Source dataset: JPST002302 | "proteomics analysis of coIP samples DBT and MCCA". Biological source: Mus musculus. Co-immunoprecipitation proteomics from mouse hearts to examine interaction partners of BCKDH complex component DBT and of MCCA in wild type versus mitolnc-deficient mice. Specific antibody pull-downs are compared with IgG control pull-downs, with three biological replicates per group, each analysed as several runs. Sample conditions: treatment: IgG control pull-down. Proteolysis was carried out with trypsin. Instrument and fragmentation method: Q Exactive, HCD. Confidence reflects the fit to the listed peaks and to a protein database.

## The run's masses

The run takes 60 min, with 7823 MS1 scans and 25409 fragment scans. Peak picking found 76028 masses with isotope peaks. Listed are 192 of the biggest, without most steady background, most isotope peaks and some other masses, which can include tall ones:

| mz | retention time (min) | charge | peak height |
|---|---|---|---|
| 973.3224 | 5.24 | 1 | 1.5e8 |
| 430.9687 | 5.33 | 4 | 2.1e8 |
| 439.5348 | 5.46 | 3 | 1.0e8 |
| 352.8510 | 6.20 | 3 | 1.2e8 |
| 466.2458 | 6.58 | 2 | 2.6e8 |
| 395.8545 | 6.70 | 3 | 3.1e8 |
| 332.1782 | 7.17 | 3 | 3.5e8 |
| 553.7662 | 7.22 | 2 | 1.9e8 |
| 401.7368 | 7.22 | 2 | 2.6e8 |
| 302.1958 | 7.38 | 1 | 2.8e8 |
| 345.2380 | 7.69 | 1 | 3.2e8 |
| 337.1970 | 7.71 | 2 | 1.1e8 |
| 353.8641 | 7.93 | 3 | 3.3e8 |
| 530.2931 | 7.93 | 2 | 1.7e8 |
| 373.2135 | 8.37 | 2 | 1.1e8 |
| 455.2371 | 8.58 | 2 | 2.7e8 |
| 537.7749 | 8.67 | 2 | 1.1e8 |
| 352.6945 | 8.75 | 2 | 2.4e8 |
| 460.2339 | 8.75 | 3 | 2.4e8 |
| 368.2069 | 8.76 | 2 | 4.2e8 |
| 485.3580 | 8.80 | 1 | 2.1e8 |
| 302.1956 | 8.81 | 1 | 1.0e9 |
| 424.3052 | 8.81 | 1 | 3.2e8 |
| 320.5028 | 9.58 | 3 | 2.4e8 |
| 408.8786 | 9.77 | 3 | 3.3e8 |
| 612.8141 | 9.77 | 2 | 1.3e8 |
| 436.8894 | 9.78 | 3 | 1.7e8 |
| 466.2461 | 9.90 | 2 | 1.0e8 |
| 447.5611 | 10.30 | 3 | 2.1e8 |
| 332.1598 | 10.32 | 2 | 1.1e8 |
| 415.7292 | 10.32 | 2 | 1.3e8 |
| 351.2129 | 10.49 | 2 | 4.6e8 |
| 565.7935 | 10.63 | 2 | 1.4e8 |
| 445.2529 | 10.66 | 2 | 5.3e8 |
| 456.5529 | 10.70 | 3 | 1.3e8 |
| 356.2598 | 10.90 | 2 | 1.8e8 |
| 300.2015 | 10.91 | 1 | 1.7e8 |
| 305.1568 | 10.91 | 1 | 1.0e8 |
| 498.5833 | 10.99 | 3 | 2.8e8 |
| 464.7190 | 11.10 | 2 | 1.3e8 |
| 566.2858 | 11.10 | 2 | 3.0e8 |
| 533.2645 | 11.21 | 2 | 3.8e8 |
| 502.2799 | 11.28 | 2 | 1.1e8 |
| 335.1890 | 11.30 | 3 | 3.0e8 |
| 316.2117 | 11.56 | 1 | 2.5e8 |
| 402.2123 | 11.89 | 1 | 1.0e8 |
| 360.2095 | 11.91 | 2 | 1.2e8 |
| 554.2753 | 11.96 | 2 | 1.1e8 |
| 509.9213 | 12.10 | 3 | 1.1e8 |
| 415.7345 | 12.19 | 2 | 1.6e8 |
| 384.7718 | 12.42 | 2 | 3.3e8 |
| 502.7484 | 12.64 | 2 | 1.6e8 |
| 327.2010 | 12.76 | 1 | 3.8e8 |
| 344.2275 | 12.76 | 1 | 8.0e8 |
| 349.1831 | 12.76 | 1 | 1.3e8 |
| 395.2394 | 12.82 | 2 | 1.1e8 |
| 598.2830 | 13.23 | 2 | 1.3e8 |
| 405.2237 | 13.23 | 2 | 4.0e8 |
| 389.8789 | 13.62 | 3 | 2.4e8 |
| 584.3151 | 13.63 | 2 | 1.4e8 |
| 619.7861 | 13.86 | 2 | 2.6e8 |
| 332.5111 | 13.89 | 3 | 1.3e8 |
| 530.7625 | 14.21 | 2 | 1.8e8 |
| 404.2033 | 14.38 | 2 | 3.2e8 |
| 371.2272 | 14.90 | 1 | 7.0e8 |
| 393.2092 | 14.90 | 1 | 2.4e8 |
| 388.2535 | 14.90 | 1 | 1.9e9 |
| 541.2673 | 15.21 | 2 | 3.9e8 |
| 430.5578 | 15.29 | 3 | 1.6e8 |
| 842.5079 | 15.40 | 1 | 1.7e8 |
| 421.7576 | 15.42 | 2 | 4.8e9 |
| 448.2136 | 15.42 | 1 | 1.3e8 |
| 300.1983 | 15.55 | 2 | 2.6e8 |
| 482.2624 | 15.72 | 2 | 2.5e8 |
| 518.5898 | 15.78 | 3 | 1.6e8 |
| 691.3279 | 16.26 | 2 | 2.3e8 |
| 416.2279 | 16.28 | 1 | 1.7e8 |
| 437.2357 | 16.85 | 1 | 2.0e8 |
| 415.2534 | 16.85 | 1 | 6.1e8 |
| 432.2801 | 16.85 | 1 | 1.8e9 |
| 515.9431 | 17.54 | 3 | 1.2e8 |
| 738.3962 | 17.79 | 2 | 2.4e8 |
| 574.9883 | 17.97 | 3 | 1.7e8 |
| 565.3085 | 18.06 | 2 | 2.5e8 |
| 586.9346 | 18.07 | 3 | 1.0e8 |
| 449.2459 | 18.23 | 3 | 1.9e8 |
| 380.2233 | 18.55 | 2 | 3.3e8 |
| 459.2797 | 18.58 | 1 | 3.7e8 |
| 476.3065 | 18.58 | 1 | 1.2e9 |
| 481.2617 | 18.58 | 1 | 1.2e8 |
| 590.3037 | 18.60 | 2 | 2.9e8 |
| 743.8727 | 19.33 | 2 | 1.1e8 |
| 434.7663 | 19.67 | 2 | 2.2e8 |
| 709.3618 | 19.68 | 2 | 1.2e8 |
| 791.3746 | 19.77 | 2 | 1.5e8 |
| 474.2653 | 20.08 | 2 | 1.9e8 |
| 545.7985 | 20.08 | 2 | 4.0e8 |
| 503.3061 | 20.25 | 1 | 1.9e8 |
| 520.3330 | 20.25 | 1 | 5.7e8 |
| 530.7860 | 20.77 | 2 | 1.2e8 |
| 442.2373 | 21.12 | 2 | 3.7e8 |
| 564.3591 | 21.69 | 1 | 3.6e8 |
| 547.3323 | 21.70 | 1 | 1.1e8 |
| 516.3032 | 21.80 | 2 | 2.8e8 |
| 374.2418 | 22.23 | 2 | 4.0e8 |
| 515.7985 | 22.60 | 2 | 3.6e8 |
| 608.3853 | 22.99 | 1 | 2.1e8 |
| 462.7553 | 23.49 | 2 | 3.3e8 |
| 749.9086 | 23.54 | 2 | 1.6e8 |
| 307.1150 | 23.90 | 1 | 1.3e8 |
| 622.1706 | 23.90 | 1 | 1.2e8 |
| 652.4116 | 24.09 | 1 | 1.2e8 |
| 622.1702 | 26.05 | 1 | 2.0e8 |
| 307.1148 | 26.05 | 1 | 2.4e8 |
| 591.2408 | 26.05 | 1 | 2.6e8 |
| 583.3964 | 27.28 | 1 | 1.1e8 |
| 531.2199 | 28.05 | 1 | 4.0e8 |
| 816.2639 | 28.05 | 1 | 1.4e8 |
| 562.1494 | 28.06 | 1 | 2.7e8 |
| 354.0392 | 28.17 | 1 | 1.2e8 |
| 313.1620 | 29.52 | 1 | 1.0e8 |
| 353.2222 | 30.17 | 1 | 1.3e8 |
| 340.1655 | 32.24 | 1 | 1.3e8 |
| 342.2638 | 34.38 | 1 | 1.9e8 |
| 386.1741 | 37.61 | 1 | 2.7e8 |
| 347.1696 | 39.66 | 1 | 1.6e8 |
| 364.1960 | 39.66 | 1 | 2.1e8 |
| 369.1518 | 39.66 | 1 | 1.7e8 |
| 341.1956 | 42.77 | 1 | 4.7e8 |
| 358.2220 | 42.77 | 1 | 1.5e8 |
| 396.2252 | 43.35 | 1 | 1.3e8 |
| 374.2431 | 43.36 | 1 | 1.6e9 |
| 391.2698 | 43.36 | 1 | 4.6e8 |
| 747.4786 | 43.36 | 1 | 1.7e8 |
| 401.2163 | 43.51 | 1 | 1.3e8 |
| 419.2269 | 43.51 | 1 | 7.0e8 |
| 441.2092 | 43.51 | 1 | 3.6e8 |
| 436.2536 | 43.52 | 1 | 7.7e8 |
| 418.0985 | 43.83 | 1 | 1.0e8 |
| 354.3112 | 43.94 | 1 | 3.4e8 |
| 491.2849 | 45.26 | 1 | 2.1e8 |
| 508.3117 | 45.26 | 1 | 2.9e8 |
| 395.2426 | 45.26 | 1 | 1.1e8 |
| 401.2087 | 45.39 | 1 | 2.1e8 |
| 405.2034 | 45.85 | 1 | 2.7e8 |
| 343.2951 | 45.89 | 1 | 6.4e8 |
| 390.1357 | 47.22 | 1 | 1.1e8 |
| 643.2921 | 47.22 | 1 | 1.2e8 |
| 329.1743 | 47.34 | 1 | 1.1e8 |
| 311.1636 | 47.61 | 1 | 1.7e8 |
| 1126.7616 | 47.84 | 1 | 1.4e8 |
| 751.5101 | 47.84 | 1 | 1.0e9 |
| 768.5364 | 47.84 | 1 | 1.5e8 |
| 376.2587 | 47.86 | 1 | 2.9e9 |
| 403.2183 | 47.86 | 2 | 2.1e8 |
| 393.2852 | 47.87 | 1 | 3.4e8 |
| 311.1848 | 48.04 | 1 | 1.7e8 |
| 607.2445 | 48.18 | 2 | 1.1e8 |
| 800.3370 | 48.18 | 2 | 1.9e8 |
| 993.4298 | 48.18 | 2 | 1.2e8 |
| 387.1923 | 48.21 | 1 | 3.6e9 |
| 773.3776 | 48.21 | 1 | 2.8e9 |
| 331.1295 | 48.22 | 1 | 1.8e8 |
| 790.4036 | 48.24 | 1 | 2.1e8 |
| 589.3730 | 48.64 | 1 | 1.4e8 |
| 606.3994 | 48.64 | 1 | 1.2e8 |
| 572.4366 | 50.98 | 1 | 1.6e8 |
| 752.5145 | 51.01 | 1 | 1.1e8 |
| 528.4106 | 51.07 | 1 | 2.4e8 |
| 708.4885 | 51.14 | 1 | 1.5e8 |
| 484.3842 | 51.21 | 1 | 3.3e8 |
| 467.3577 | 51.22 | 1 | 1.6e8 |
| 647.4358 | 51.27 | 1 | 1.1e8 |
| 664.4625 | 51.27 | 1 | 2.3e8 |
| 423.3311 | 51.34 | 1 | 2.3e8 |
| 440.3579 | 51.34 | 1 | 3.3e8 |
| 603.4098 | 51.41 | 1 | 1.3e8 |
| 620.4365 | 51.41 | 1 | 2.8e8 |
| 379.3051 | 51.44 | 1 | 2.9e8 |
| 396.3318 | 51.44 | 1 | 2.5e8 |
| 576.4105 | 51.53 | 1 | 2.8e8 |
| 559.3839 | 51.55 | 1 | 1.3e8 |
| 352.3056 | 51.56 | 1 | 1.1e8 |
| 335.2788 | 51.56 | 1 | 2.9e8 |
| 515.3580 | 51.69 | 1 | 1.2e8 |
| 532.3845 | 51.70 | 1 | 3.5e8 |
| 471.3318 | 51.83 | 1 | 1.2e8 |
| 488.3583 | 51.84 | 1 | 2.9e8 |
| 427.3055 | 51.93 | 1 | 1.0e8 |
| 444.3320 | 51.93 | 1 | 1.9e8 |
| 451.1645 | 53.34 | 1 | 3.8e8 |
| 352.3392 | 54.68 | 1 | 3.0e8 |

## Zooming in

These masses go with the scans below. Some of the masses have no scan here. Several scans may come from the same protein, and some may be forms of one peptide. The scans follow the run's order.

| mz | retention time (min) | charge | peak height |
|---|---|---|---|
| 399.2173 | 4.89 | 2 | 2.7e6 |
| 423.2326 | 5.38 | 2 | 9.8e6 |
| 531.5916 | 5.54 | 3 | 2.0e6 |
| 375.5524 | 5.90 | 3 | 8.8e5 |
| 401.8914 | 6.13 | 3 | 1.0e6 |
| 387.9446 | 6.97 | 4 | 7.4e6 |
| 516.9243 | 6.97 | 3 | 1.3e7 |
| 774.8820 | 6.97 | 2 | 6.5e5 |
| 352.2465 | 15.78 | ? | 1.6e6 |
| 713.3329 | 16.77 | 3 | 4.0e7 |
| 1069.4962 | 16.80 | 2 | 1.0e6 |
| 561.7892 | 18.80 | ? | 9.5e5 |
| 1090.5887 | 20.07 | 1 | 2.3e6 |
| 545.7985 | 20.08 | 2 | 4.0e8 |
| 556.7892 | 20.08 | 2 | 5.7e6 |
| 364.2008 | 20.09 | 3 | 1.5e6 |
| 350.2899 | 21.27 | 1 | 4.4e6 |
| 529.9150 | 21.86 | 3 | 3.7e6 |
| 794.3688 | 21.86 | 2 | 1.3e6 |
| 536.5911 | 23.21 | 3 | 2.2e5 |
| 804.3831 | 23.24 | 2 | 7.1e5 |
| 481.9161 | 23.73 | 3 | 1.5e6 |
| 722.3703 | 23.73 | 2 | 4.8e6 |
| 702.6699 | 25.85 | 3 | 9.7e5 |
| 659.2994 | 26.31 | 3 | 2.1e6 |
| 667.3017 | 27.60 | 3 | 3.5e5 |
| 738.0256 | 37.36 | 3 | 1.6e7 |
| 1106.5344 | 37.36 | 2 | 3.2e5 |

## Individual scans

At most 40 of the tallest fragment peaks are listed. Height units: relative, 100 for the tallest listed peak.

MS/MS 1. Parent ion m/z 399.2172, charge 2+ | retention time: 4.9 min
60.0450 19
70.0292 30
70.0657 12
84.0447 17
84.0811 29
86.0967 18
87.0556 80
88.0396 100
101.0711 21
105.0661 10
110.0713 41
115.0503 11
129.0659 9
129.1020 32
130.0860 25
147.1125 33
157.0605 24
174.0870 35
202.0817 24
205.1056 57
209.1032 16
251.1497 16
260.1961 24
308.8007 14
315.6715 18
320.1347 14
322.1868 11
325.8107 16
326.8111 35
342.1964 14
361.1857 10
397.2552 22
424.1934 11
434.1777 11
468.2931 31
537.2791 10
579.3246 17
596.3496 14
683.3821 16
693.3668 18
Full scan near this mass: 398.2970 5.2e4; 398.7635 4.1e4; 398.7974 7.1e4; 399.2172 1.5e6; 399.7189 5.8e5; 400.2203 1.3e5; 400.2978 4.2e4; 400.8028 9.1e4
Peak labels:
147.1125: y1 +K
260.1961: y2 +L
397.2552: y3 +H
468.2931: y4 +A
596.3496: y5 +Q
683.3821: y6 +S
342.1964: y6^2
202.0817: b2 +NS
129.1020: y1-18
130.0860: y1-17
579.3246: y5-17
87.0556: a1
174.0870: a2
209.1032: AH internal
251.1497: HL internal
322.1868: AHL internal
424.1934: SQAH internal
60.0450: immonium S
84.0447: immonium Q-17
84.0811: immonium K-17
86.0967: immonium L/I
101.0711: immonium Q
110.0713: immonium H
What it could be:
1. NSQAHLK	very high
From: Myosin-6 (Myh6, Q02566)

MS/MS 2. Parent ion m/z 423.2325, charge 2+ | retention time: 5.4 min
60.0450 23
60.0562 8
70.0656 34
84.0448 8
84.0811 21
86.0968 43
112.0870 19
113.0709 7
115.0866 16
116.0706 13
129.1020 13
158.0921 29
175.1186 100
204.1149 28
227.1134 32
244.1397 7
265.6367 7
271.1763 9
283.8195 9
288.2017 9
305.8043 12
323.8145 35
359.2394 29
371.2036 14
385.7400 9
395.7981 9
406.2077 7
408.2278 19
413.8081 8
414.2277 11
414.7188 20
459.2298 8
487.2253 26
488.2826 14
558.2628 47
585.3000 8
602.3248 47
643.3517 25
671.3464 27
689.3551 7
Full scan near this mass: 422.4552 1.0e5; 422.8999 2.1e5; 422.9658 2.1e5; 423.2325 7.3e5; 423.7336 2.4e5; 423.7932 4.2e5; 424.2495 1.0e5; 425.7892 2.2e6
Peak labels:
175.1186: y1 +R
288.2017: y2 +I
359.2394: y3 +A
488.2826: y4 +E
602.3248: y5 +N
244.1397: b2 +SR
487.2253: b4 +NE
558.2628: b5 +A
671.3464: b6 +I
158.0921: y1-17
271.1763: y2-17
585.3000: y5-17
371.2036: y6-17^2
227.1134: b2-17
60.0450: a1
459.2298: a4
643.3517: a6
414.2277: prec-18^2
414.7188: prec-17^2
84.0448: immonium E-18
86.0968: immonium L/I
112.0870: immonium R-17
What it could be:
1. SRNEAIR	low
2. SRNEALR	low
From: Myosin-6 (Myh6, Q02566) (or a close relative)

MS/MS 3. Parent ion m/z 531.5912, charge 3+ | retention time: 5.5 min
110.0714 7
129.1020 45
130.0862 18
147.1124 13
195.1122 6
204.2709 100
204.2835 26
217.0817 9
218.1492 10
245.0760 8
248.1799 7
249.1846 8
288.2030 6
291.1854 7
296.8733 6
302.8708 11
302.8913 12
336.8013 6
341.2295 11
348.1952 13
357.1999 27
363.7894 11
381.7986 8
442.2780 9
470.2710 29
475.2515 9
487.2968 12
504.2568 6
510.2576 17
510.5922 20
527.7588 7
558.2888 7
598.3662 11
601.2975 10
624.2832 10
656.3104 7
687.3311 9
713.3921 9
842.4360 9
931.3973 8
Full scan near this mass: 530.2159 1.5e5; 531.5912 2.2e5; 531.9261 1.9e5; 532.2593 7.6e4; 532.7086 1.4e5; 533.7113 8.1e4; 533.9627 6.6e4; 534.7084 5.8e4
Peak labels:
147.1124: y1 +K
218.1492: y2 +A
475.2515: y4 +EQ
442.2780: b4
598.3662: b5 +K(+27.99)
713.3921: b6 +D
357.1999: b6^2
842.4360: b7 +E
624.2832: b10^2 +EM(+15.99)E
129.1020: y1-18
130.0862: y1-17
348.1952: b6-18^2
510.2576: prec-64^3
510.5922: prec-64^3 13C
What it could be:
1. KLAEK(+27.99)DEEM(+15.99)EQAK	low
2. (+27.99)-KLAEKDEEM(+15.99)EQAK	very low
3. K(+27.99)LAEKDEEM(+15.99)EQAK	very low
From: Myosin-6 (Myh6, Q02566) (or a close relative)

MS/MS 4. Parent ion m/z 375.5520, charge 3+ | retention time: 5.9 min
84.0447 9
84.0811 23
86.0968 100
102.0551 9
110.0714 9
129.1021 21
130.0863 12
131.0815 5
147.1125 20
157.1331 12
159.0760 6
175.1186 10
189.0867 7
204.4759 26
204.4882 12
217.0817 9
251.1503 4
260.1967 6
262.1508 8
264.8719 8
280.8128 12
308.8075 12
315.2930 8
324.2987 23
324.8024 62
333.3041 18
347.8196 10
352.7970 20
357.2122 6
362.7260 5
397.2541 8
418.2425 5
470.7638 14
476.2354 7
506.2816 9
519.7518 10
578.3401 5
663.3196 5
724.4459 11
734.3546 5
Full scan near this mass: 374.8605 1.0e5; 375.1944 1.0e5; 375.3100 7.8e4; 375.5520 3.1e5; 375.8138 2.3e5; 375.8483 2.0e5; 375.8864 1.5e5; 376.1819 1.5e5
Peak labels:
147.1125: y1 +K
260.1967: y2 +L
397.2541: y3 +H
724.4459: y6 +AQK
362.7260: y6^2
470.7638: y8^2 +SE
506.2816: y9^2 +A
129.1021: y1-18
130.0863: y1-17
418.2425: y7-18^2
157.1331: a2
84.0447: immonium E-18
84.0811: immonium K-17
86.0968: immonium L/I
102.0551: immonium E
110.0714: immonium H
What it could be:
1. IASEAQKHLK	very high
From: Myosin-6 (Myh6, Q02566)

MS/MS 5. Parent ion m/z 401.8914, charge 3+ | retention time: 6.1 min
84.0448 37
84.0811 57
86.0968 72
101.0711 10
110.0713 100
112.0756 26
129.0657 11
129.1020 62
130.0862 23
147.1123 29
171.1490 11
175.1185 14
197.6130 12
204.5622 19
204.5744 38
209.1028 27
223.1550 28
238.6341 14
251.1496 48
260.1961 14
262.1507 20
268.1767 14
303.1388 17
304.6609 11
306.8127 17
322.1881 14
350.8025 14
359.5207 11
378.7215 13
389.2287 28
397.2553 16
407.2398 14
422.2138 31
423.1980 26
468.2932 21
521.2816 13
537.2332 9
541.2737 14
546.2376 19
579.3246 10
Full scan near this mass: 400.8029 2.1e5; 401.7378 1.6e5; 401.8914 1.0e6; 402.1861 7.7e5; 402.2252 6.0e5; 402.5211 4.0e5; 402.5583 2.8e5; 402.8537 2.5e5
Against scan 1, the neutral mass is about 406.23 Da heavier. The peaks in common include that scan's y1, y2, y3 and y4.
Peak labels:
147.1123: y1 +K
260.1961: y2 +L
397.2553: y3 +H
468.2932: y4 +A
251.1496: b2 +HL
407.2398: b3 +K(+27.99)
521.2816: b4 +N
304.6609: b5^2 +S
129.1020: y1-18
130.0862: y1-17
579.3246: y5-17
389.2287: b3-18
223.1550: a2
209.1028: AH internal
322.1881: AHL internal
84.0448: immonium Q-17
84.0811: immonium K-17
86.0968: immonium L/I
101.0711: immonium Q
110.0713: immonium H
What it could be:
1. HLK(+27.99)NSQAHLK	high
From: Myosin-6 (Myh6, Q02566)

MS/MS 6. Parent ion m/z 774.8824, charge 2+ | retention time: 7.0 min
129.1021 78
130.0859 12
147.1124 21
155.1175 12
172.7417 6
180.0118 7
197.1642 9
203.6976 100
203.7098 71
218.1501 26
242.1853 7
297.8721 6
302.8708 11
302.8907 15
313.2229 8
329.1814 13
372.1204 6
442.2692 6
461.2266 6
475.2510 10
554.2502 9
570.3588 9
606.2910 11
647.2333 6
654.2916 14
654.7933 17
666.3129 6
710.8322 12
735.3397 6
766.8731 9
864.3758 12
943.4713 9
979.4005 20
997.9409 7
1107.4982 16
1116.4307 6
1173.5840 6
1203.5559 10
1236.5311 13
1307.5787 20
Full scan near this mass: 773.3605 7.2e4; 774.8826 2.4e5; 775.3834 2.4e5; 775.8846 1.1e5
Peak labels:
147.1124: y1 +K
218.1501: y2 +A
475.2510: y4 +EQ
606.2910: y5 +M
735.3397: y6 +E
864.3758: y7 +E
979.4005: y8 +D
1107.4982: y9 +K
554.2502: y9^2
1236.5311: y10 +E
1307.5787: y11 +A
654.2916: y11^2
710.8322: y12^2 +L
242.1853: b2 +KL
313.2229: b3 +A
442.2692: b4 +E
570.3588: b5 +K
943.4713: b8 +DEE
1203.5559: b10 +ME
666.3129: b11^2 +Q
129.1021: y1-18
130.0859: y1-17
329.1814: y3-17
654.7933: y11^2 13C
What it could be:
1. KLAEKDEEMEQAK	very high
From: Myosin-6 (Myh6, Q02566) (or a close relative)

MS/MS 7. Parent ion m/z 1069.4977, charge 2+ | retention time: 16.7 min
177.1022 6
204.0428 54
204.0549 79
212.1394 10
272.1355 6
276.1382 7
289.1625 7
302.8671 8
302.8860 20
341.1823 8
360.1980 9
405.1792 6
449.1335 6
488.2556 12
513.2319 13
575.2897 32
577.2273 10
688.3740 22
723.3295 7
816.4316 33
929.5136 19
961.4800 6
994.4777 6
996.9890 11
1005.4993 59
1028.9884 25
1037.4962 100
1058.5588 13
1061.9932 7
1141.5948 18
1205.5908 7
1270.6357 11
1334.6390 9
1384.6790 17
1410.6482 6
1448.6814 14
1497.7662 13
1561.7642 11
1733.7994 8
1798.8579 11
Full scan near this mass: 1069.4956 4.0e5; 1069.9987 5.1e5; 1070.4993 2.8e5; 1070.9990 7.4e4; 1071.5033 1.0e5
Peak labels:
289.1625: y2 +NR
360.1980: y3 +A
488.2556: y4 +Q
575.2897: y5 +S
688.3740: y6 +L
816.4316: y7 +Q
929.5136: y8 +I
1058.5588: y9 +E
1205.5908: y10 +M(+15.99)
1334.6390: y11 +E
1448.6814: y12 +N
1561.7642: y13 +L
1733.7994: y15 +GD
276.1382: b2 +KM(+15.99)
405.1792: b3 +E
577.2273: b5 +GD
272.1355: y2-17
1141.5948: y10-64
1270.6357: y11-64
1384.6790: y12-64
1497.7662: y13-64
1798.8579: y16-64
212.1394: b2-64
341.1823: b3-64
513.2319: b5-64
1037.4962: prec-64^2
449.1335: M(+15.99)EGD internal
What it could be:
1. KM(+15.99)EGDLNEM(+15.99)EIQLSQANR	very high
From: Myosin-6 (Myh6, Q02566)

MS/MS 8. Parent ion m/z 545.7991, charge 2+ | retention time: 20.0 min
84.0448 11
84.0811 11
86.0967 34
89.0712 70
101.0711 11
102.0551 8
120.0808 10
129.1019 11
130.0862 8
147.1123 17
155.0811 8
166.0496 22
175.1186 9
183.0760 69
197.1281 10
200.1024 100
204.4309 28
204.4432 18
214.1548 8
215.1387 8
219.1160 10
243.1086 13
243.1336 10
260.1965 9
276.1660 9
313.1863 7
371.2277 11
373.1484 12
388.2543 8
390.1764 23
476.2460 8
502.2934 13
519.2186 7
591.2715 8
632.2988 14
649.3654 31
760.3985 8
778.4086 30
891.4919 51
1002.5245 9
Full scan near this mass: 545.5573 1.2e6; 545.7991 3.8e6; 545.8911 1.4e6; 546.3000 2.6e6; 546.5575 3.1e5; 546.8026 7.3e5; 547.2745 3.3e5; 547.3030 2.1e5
Peak labels:
147.1123: y1 +K
260.1965: y2 +I
388.2543: y3 +Q
502.2934: y4 +N
649.3654: y5 +F
778.4086: y6 +E
891.4919: y7 +L
200.1024: b2 +AQ
313.1863: b3 +L
129.1019: y1-18
130.0862: y1-17
371.2277: y3-17
760.3985: y6-18
1002.5245: y8-17
183.0760: b2-17
215.1387: LE-28 internal
243.1086: NQ internal
243.1336: LE internal
390.1764: FNQ internal
519.2186: EFNQ internal
84.0448: immonium E-18
84.0811: immonium K-17
86.0967: immonium L/I
101.0711: immonium Q
102.0551: immonium E
120.0808: immonium F
What it could be:
1. AQLEFNQIK	very high
From: Myosin-6 (Myh6, Q02566) (or a close relative)

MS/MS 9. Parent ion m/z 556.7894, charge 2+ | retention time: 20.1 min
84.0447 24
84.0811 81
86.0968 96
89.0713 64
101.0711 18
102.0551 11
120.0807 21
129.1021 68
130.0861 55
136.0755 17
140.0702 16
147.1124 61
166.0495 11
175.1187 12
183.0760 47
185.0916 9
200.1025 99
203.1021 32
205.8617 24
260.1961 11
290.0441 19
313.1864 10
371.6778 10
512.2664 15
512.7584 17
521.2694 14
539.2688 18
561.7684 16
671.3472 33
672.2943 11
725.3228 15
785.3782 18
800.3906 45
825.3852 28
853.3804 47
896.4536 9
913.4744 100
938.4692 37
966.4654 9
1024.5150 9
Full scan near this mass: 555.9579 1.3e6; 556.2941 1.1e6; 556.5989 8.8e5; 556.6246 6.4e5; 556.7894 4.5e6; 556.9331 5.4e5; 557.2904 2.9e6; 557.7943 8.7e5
Against scan 8, the neutral mass is about 21.98 Da heavier. The peaks in common include that scan's b2, b3, y1 and y2. Shifted by that mass: scan 8's y6 to 800.3906, y7 to 913.4744.
Peak labels:
147.1124: y1 +K
260.1961: y2 +I
800.3906: y6
913.4744: y7 +L
521.2694: y8^2 +Q
200.1025: b2 +AQ
313.1864: b3 +L
725.3228: b6 +E(+21.98)FN
853.3804: b7 +Q
966.4654: b8 +I
129.1021: y1-18
130.0861: y1-17
896.4536: y7-17
1024.5150: y8-17
512.2664: y8-18^2
512.7584: y8-17^2
183.0760: b2-17
825.3852: a7
938.4692: a8
84.0447: immonium Q-17
84.0811: immonium K-17
86.0968: immonium L/I
101.0711: immonium Q
120.0807: immonium F
What it could be:
1. AQLEFNQIK with a sodium ion in place of a proton (+21.982 Da) (unlocalised)	high
From: Myosin-6 (Myh6, Q02566) (or a close relative)

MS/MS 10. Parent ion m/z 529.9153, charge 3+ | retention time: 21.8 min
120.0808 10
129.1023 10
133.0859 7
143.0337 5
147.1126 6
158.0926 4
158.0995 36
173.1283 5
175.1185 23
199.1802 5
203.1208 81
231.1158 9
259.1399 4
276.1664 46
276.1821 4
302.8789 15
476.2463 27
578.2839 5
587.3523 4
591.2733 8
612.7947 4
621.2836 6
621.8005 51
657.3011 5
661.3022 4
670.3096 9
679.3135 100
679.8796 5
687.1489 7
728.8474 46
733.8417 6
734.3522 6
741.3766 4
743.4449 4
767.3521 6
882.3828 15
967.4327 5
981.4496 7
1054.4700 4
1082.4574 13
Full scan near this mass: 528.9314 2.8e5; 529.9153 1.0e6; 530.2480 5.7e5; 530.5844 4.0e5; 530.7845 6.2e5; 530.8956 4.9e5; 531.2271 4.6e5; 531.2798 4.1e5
Peak labels:
175.1185: y1 +R
276.1664: y2 +T
476.2463: y4 +AE
578.2839: y10^2
621.8005: y11^2 +S
679.3135: y12^2 +D
728.8474: y13^2 +V
231.1158: b2 +MV
158.0926: y1-17
259.1399: y2-17
612.7947: y11-18^2
670.3096: y12-18^2
203.1208: a2
What it could be:
1. MVDSLQTSLDAETR and a sodium ion in place of a proton (+21.982 Da), position not fixed by the fragments	high
From: Myosin-6 (Myh6, Q02566) (or a close relative)

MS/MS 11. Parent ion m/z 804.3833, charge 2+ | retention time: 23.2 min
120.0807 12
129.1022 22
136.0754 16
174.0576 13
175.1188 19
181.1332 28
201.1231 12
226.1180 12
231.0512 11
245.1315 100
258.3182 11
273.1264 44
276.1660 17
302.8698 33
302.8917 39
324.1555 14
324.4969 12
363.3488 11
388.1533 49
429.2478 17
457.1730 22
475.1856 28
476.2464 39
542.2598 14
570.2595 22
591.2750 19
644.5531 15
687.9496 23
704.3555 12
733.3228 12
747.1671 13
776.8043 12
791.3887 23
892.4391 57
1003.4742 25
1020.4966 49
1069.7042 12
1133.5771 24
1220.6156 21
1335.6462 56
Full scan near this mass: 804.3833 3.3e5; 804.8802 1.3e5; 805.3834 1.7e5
Compared with scan 10, this peptide measures about 20.03 Da heavier. Shared peaks include scan 10's y1, y2 and y4.
Peak labels:
175.1188: y1 +R
276.1660: y2 +T
476.2464: y4 +AE
591.2750: y5 +D
704.3555: y6 +L
791.3887: y7 +S
892.4391: y8 +T
1020.4966: y9 +Q
1133.5771: y10 +L
1220.6156: y11 +S
1335.6462: y12 +D
174.0576: b1 +(+26.02)-M(+15.99)
273.1264: b2 +V
388.1533: b3 +D
475.1856: b4 +S
1003.4742: y9-17
324.1555: b3-64
457.1730: b4-18
570.2595: b5-18
245.1315: a2
201.1231: SL internal
What it could be:
1. (+26.02)-M(+15.99)VDSLQTSLDAETR	high
From: Myosin-6 (Myh6, Q02566) (or a close relative)

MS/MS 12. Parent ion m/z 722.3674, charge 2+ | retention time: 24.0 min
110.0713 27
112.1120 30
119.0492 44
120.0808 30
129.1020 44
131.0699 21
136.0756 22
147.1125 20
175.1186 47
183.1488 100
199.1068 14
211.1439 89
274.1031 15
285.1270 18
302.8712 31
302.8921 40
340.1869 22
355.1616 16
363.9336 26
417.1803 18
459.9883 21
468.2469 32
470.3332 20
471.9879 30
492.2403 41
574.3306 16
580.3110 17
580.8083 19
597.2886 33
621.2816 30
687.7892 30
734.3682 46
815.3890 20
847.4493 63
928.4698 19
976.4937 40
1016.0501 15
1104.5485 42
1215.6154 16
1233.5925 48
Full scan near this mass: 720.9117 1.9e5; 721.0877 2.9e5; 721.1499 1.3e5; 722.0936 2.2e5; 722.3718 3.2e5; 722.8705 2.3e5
Peak labels:
175.1186: y1 +R
492.2403: y4 +TSE
621.2816: y5 +E
734.3682: y6 +I
847.4493: y7 +L
976.4937: y8 +E
1104.5485: y9 +Q
1233.5925: y10 +E
211.1439: b2 +(+26.02)-LA
340.1869: b3 +E
468.2469: b4 +Q
597.2886: b5 +E
112.1120: a1
183.1488: a2
What it could be:
1. (+26.02)-LAEQELIETSER	high
From: Myosin-6 (Myh6, Q02566) (or a close relative)

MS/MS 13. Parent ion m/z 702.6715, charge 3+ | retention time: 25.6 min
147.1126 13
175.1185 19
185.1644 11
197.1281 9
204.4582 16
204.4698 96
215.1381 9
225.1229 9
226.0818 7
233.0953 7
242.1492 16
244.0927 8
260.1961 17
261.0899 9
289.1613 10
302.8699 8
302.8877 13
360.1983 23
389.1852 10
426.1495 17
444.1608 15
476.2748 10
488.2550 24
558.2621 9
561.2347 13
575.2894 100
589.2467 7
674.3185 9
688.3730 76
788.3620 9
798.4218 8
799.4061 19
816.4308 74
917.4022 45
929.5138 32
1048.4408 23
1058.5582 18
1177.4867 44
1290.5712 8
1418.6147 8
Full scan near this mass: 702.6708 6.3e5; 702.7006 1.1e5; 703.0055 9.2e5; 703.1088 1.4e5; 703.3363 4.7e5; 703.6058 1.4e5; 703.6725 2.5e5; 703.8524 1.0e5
Against scan 7, the neutral mass is about 31.99 Da lighter. Recurring here: scan 7's y2, y3, y4, y5, y6, y7, y8 and y9.
Peak labels:
175.1185: y1 +R
289.1613: y2 +N
360.1983: y3 +A
488.2550: y4 +Q
575.2894: y5 +S
688.3730: y6 +L
816.4308: y7 +Q
929.5138: y8 +I
1058.5582: y9 +E
389.1852: b3 +KME
561.2347: b5 +GD
674.3185: b6 +L
788.3620: b7 +N
917.4022: b8 +E
1048.4408: b9 +M
1177.4867: b10 +E
589.2467: b10^2
1290.5712: b11 +I
558.2621: y5-17
798.4218: y7-18
799.4061: y7-17
226.0818: NE-18 internal
233.0953: ME-28 internal
242.1492: IQ internal
244.0927: NE internal
261.0899: ME internal
What it could be:
1. KMEGDLNEMEIQLSQANR	very high
From: Myosin-6 (Myh6, Q02566)

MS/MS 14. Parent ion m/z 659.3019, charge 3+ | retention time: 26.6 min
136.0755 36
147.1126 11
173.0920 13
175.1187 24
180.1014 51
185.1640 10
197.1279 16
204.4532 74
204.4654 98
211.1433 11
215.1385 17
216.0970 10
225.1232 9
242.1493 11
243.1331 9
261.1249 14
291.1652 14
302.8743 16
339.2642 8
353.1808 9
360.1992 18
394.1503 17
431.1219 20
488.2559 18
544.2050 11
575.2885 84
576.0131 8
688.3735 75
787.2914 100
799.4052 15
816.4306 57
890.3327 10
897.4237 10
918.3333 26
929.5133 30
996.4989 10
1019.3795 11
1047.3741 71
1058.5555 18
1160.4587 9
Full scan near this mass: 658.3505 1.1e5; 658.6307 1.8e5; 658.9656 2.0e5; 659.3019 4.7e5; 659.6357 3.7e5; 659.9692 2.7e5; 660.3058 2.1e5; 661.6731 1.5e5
Peak labels:
175.1187: y1 +R
360.1992: y3 +AN
488.2559: y4 +Q
575.2885: y5 +S
688.3735: y6 +L
816.4306: y7 +Q
929.5133: y8 +I
1058.5555: y9 +E
431.1219: b4
544.2050: b5 +L
787.2914: b7 +NE
918.3333: b8 +M
1047.3741: b9 +E
1160.4587: b10 +I
799.4052: y7-17
890.3327: a8
1019.3795: a9
215.1385: EI-28 internal
216.0970: SQ internal
225.1232: EI-18 internal
242.1493: IQ internal
243.1331: EI internal
What it could be:
1. M(+15.99)E(-18.01)GDLNEMEIQLSQANR	low
2. M(+15.99)EGD(-18.01)LNEMEIQLSQANR	very low
3. M(+15.99)EGDLNE(-18.01)MEIQLSQANR	very low
From: Myosin-6 (Myh6, Q02566)

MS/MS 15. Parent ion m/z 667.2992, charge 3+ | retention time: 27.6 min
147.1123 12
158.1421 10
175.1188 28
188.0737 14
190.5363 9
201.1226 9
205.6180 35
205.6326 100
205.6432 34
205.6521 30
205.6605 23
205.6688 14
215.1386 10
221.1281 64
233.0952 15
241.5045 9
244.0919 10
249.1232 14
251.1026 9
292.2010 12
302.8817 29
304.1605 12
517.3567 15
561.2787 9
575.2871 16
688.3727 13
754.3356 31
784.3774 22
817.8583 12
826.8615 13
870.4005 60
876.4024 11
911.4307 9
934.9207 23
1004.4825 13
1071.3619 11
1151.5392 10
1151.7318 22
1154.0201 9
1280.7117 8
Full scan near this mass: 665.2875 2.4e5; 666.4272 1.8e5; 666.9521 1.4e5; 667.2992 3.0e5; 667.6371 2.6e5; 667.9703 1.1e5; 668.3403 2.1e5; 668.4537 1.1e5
Peak labels:
175.1188: y1 +R
575.2871: y5
688.3727: y6 +L
784.3774: y13^2
870.4005: y15^2 +GD
934.9207: y16^2 +E
1071.3619: b9
233.0952: a2
What it could be:
1. MEGDLNEMEIQLSQANR, carrying a sodium ion in place of a proton (+21.982 Da) at an undetermined site	low
From: Myosin-6 (Myh6, Q02566), if the peptide is right

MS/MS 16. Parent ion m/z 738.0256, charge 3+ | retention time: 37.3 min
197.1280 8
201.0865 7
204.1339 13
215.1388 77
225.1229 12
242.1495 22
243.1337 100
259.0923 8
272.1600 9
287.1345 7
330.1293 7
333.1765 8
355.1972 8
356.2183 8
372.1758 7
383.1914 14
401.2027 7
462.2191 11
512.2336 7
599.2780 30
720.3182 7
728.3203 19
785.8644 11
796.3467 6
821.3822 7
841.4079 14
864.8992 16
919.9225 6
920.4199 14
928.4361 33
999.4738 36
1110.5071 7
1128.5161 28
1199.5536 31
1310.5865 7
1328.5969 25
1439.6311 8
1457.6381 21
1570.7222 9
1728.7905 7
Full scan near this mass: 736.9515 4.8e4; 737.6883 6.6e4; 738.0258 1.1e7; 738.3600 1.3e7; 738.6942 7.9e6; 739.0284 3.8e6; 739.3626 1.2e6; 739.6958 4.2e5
Peak labels:
204.1339: y2 +GK
333.1765: y3 +E
462.2191: y4 +E
599.2780: y5 +H
728.3203: y6 +E
841.4079: y7 +L
928.4361: y8 +S
999.4738: y9 +A
1128.5161: y10 +E
1199.5536: y11 +A
1328.5969: y12 +E
1457.6381: y13 +E
1570.7222: y14 +L
785.8644: y14^2
821.3822: y15^2 +A
1728.7905: y16 +S
864.8992: y16^2
243.1337: b2 +LE
356.2183: b3 +L
1110.5071: y10-18
1310.5865: y12-18
1439.6311: y13-18
720.3182: y13-18^2
919.9225: y17-18^2
920.4199: y17-17^2
225.1229: b2-18
215.1388: a2
201.0865: EA internal
242.1495: LQ internal
259.0923: EE internal
272.1600: SAL internal
287.1345: QSA internal
330.1293: EEA internal
372.1758: LEE internal
401.2027: SALE internal
What it could be:
1. LELQSALEEAEASLEHEEGK	very high
From: Myosin-6 (Myh6, Q02566) (or a close relative)

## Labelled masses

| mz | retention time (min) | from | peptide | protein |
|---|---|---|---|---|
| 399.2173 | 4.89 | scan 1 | NSQAHLK | Myh6 |
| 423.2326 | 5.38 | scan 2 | SRNEAIR (I or L uncertain) | Myh6 (or a close relative) |
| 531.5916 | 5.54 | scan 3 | KLAEK(+27.99)DEEM(+15.99)EQAK (site uncertain) | Myh6 (or a close relative) |
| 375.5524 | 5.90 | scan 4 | IASEAQKHLK | Myh6 |
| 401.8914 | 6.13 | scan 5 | HLK(+27.99)NSQAHLK | Myh6 |
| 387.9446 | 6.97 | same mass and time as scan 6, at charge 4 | KLAEKDEEMEQAK | Myh6 (or a close relative) |
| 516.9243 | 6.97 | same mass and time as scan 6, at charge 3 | KLAEKDEEMEQAK | Myh6 (or a close relative) |
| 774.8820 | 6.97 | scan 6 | KLAEKDEEMEQAK | Myh6 (or a close relative) |
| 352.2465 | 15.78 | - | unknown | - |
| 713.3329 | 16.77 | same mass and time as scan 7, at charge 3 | KM(+15.99)EGDLNEM(+15.99)EIQLSQANR | Myh6 |
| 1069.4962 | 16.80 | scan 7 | KM(+15.99)EGDLNEM(+15.99)EIQLSQANR | Myh6 |
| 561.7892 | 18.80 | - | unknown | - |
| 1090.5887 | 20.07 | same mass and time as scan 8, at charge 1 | AQLEFNQIK | Myh6 (or a close relative) |
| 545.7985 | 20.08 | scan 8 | AQLEFNQIK | Myh6 (or a close relative) |
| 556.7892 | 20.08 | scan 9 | AQLEFNQIK plus a sodium ion in place of a proton (+21.982 Da), site not determined | Myh6 (or a close relative) |
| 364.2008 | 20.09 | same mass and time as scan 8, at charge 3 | AQLEFNQIK | Myh6 (or a close relative) |
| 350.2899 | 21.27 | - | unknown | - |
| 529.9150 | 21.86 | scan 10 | MVDSLQTSLDAETR with a sodium ion in place of a proton (+21.982 Da) (unlocalised) | Myh6 (or a close relative) |
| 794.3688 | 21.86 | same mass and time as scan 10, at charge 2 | MVDSLQTSLDAETR with a sodium ion in place of a proton (+21.982 Da) (unlocalised) | Myh6 (or a close relative) |
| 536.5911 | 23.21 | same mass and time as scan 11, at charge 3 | (+26.02)-M(+15.99)VDSLQTSLDAETR | Myh6 (or a close relative) |
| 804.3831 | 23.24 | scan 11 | (+26.02)-M(+15.99)VDSLQTSLDAETR | Myh6 (or a close relative) |
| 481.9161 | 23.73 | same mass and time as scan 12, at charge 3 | (+26.02)-LAEQELIETSER | Myh6 (or a close relative) |
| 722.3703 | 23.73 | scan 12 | (+26.02)-LAEQELIETSER | Myh6 (or a close relative) |
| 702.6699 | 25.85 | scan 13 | KMEGDLNEMEIQLSQANR | Myh6 |
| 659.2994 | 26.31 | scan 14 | M(+15.99)E(-18.01)GDLNEMEIQLSQANR (site uncertain) | Myh6 |
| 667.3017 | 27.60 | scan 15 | MEGDLNEMEIQLSQANR with a sodium ion in place of a proton (+21.982 Da); the site is not settled (only a guess) | Myh6, if the peptide is right |
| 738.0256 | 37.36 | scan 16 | LELQSALEEAEASLEHEEGK | Myh6 (or a close relative) |
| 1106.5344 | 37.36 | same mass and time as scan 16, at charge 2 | LELQSALEEAEASLEHEEGK | Myh6 (or a close relative) |

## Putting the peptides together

- Scans 1, 2, 3, 4, 5, 6, 7, 8, 9, 10, 11, 12, 13, 14 and 16: 11 peptides of Myosin-6 (Myh6, Q02566). These scans cover residues 1540-1559, 1563-1571, 1577-1589, 1595-1615, 1619-1653 and 1703-1714 of its 1938 residues. 6 of the peptides could also come from a close relative. Scan 15 may belong here too.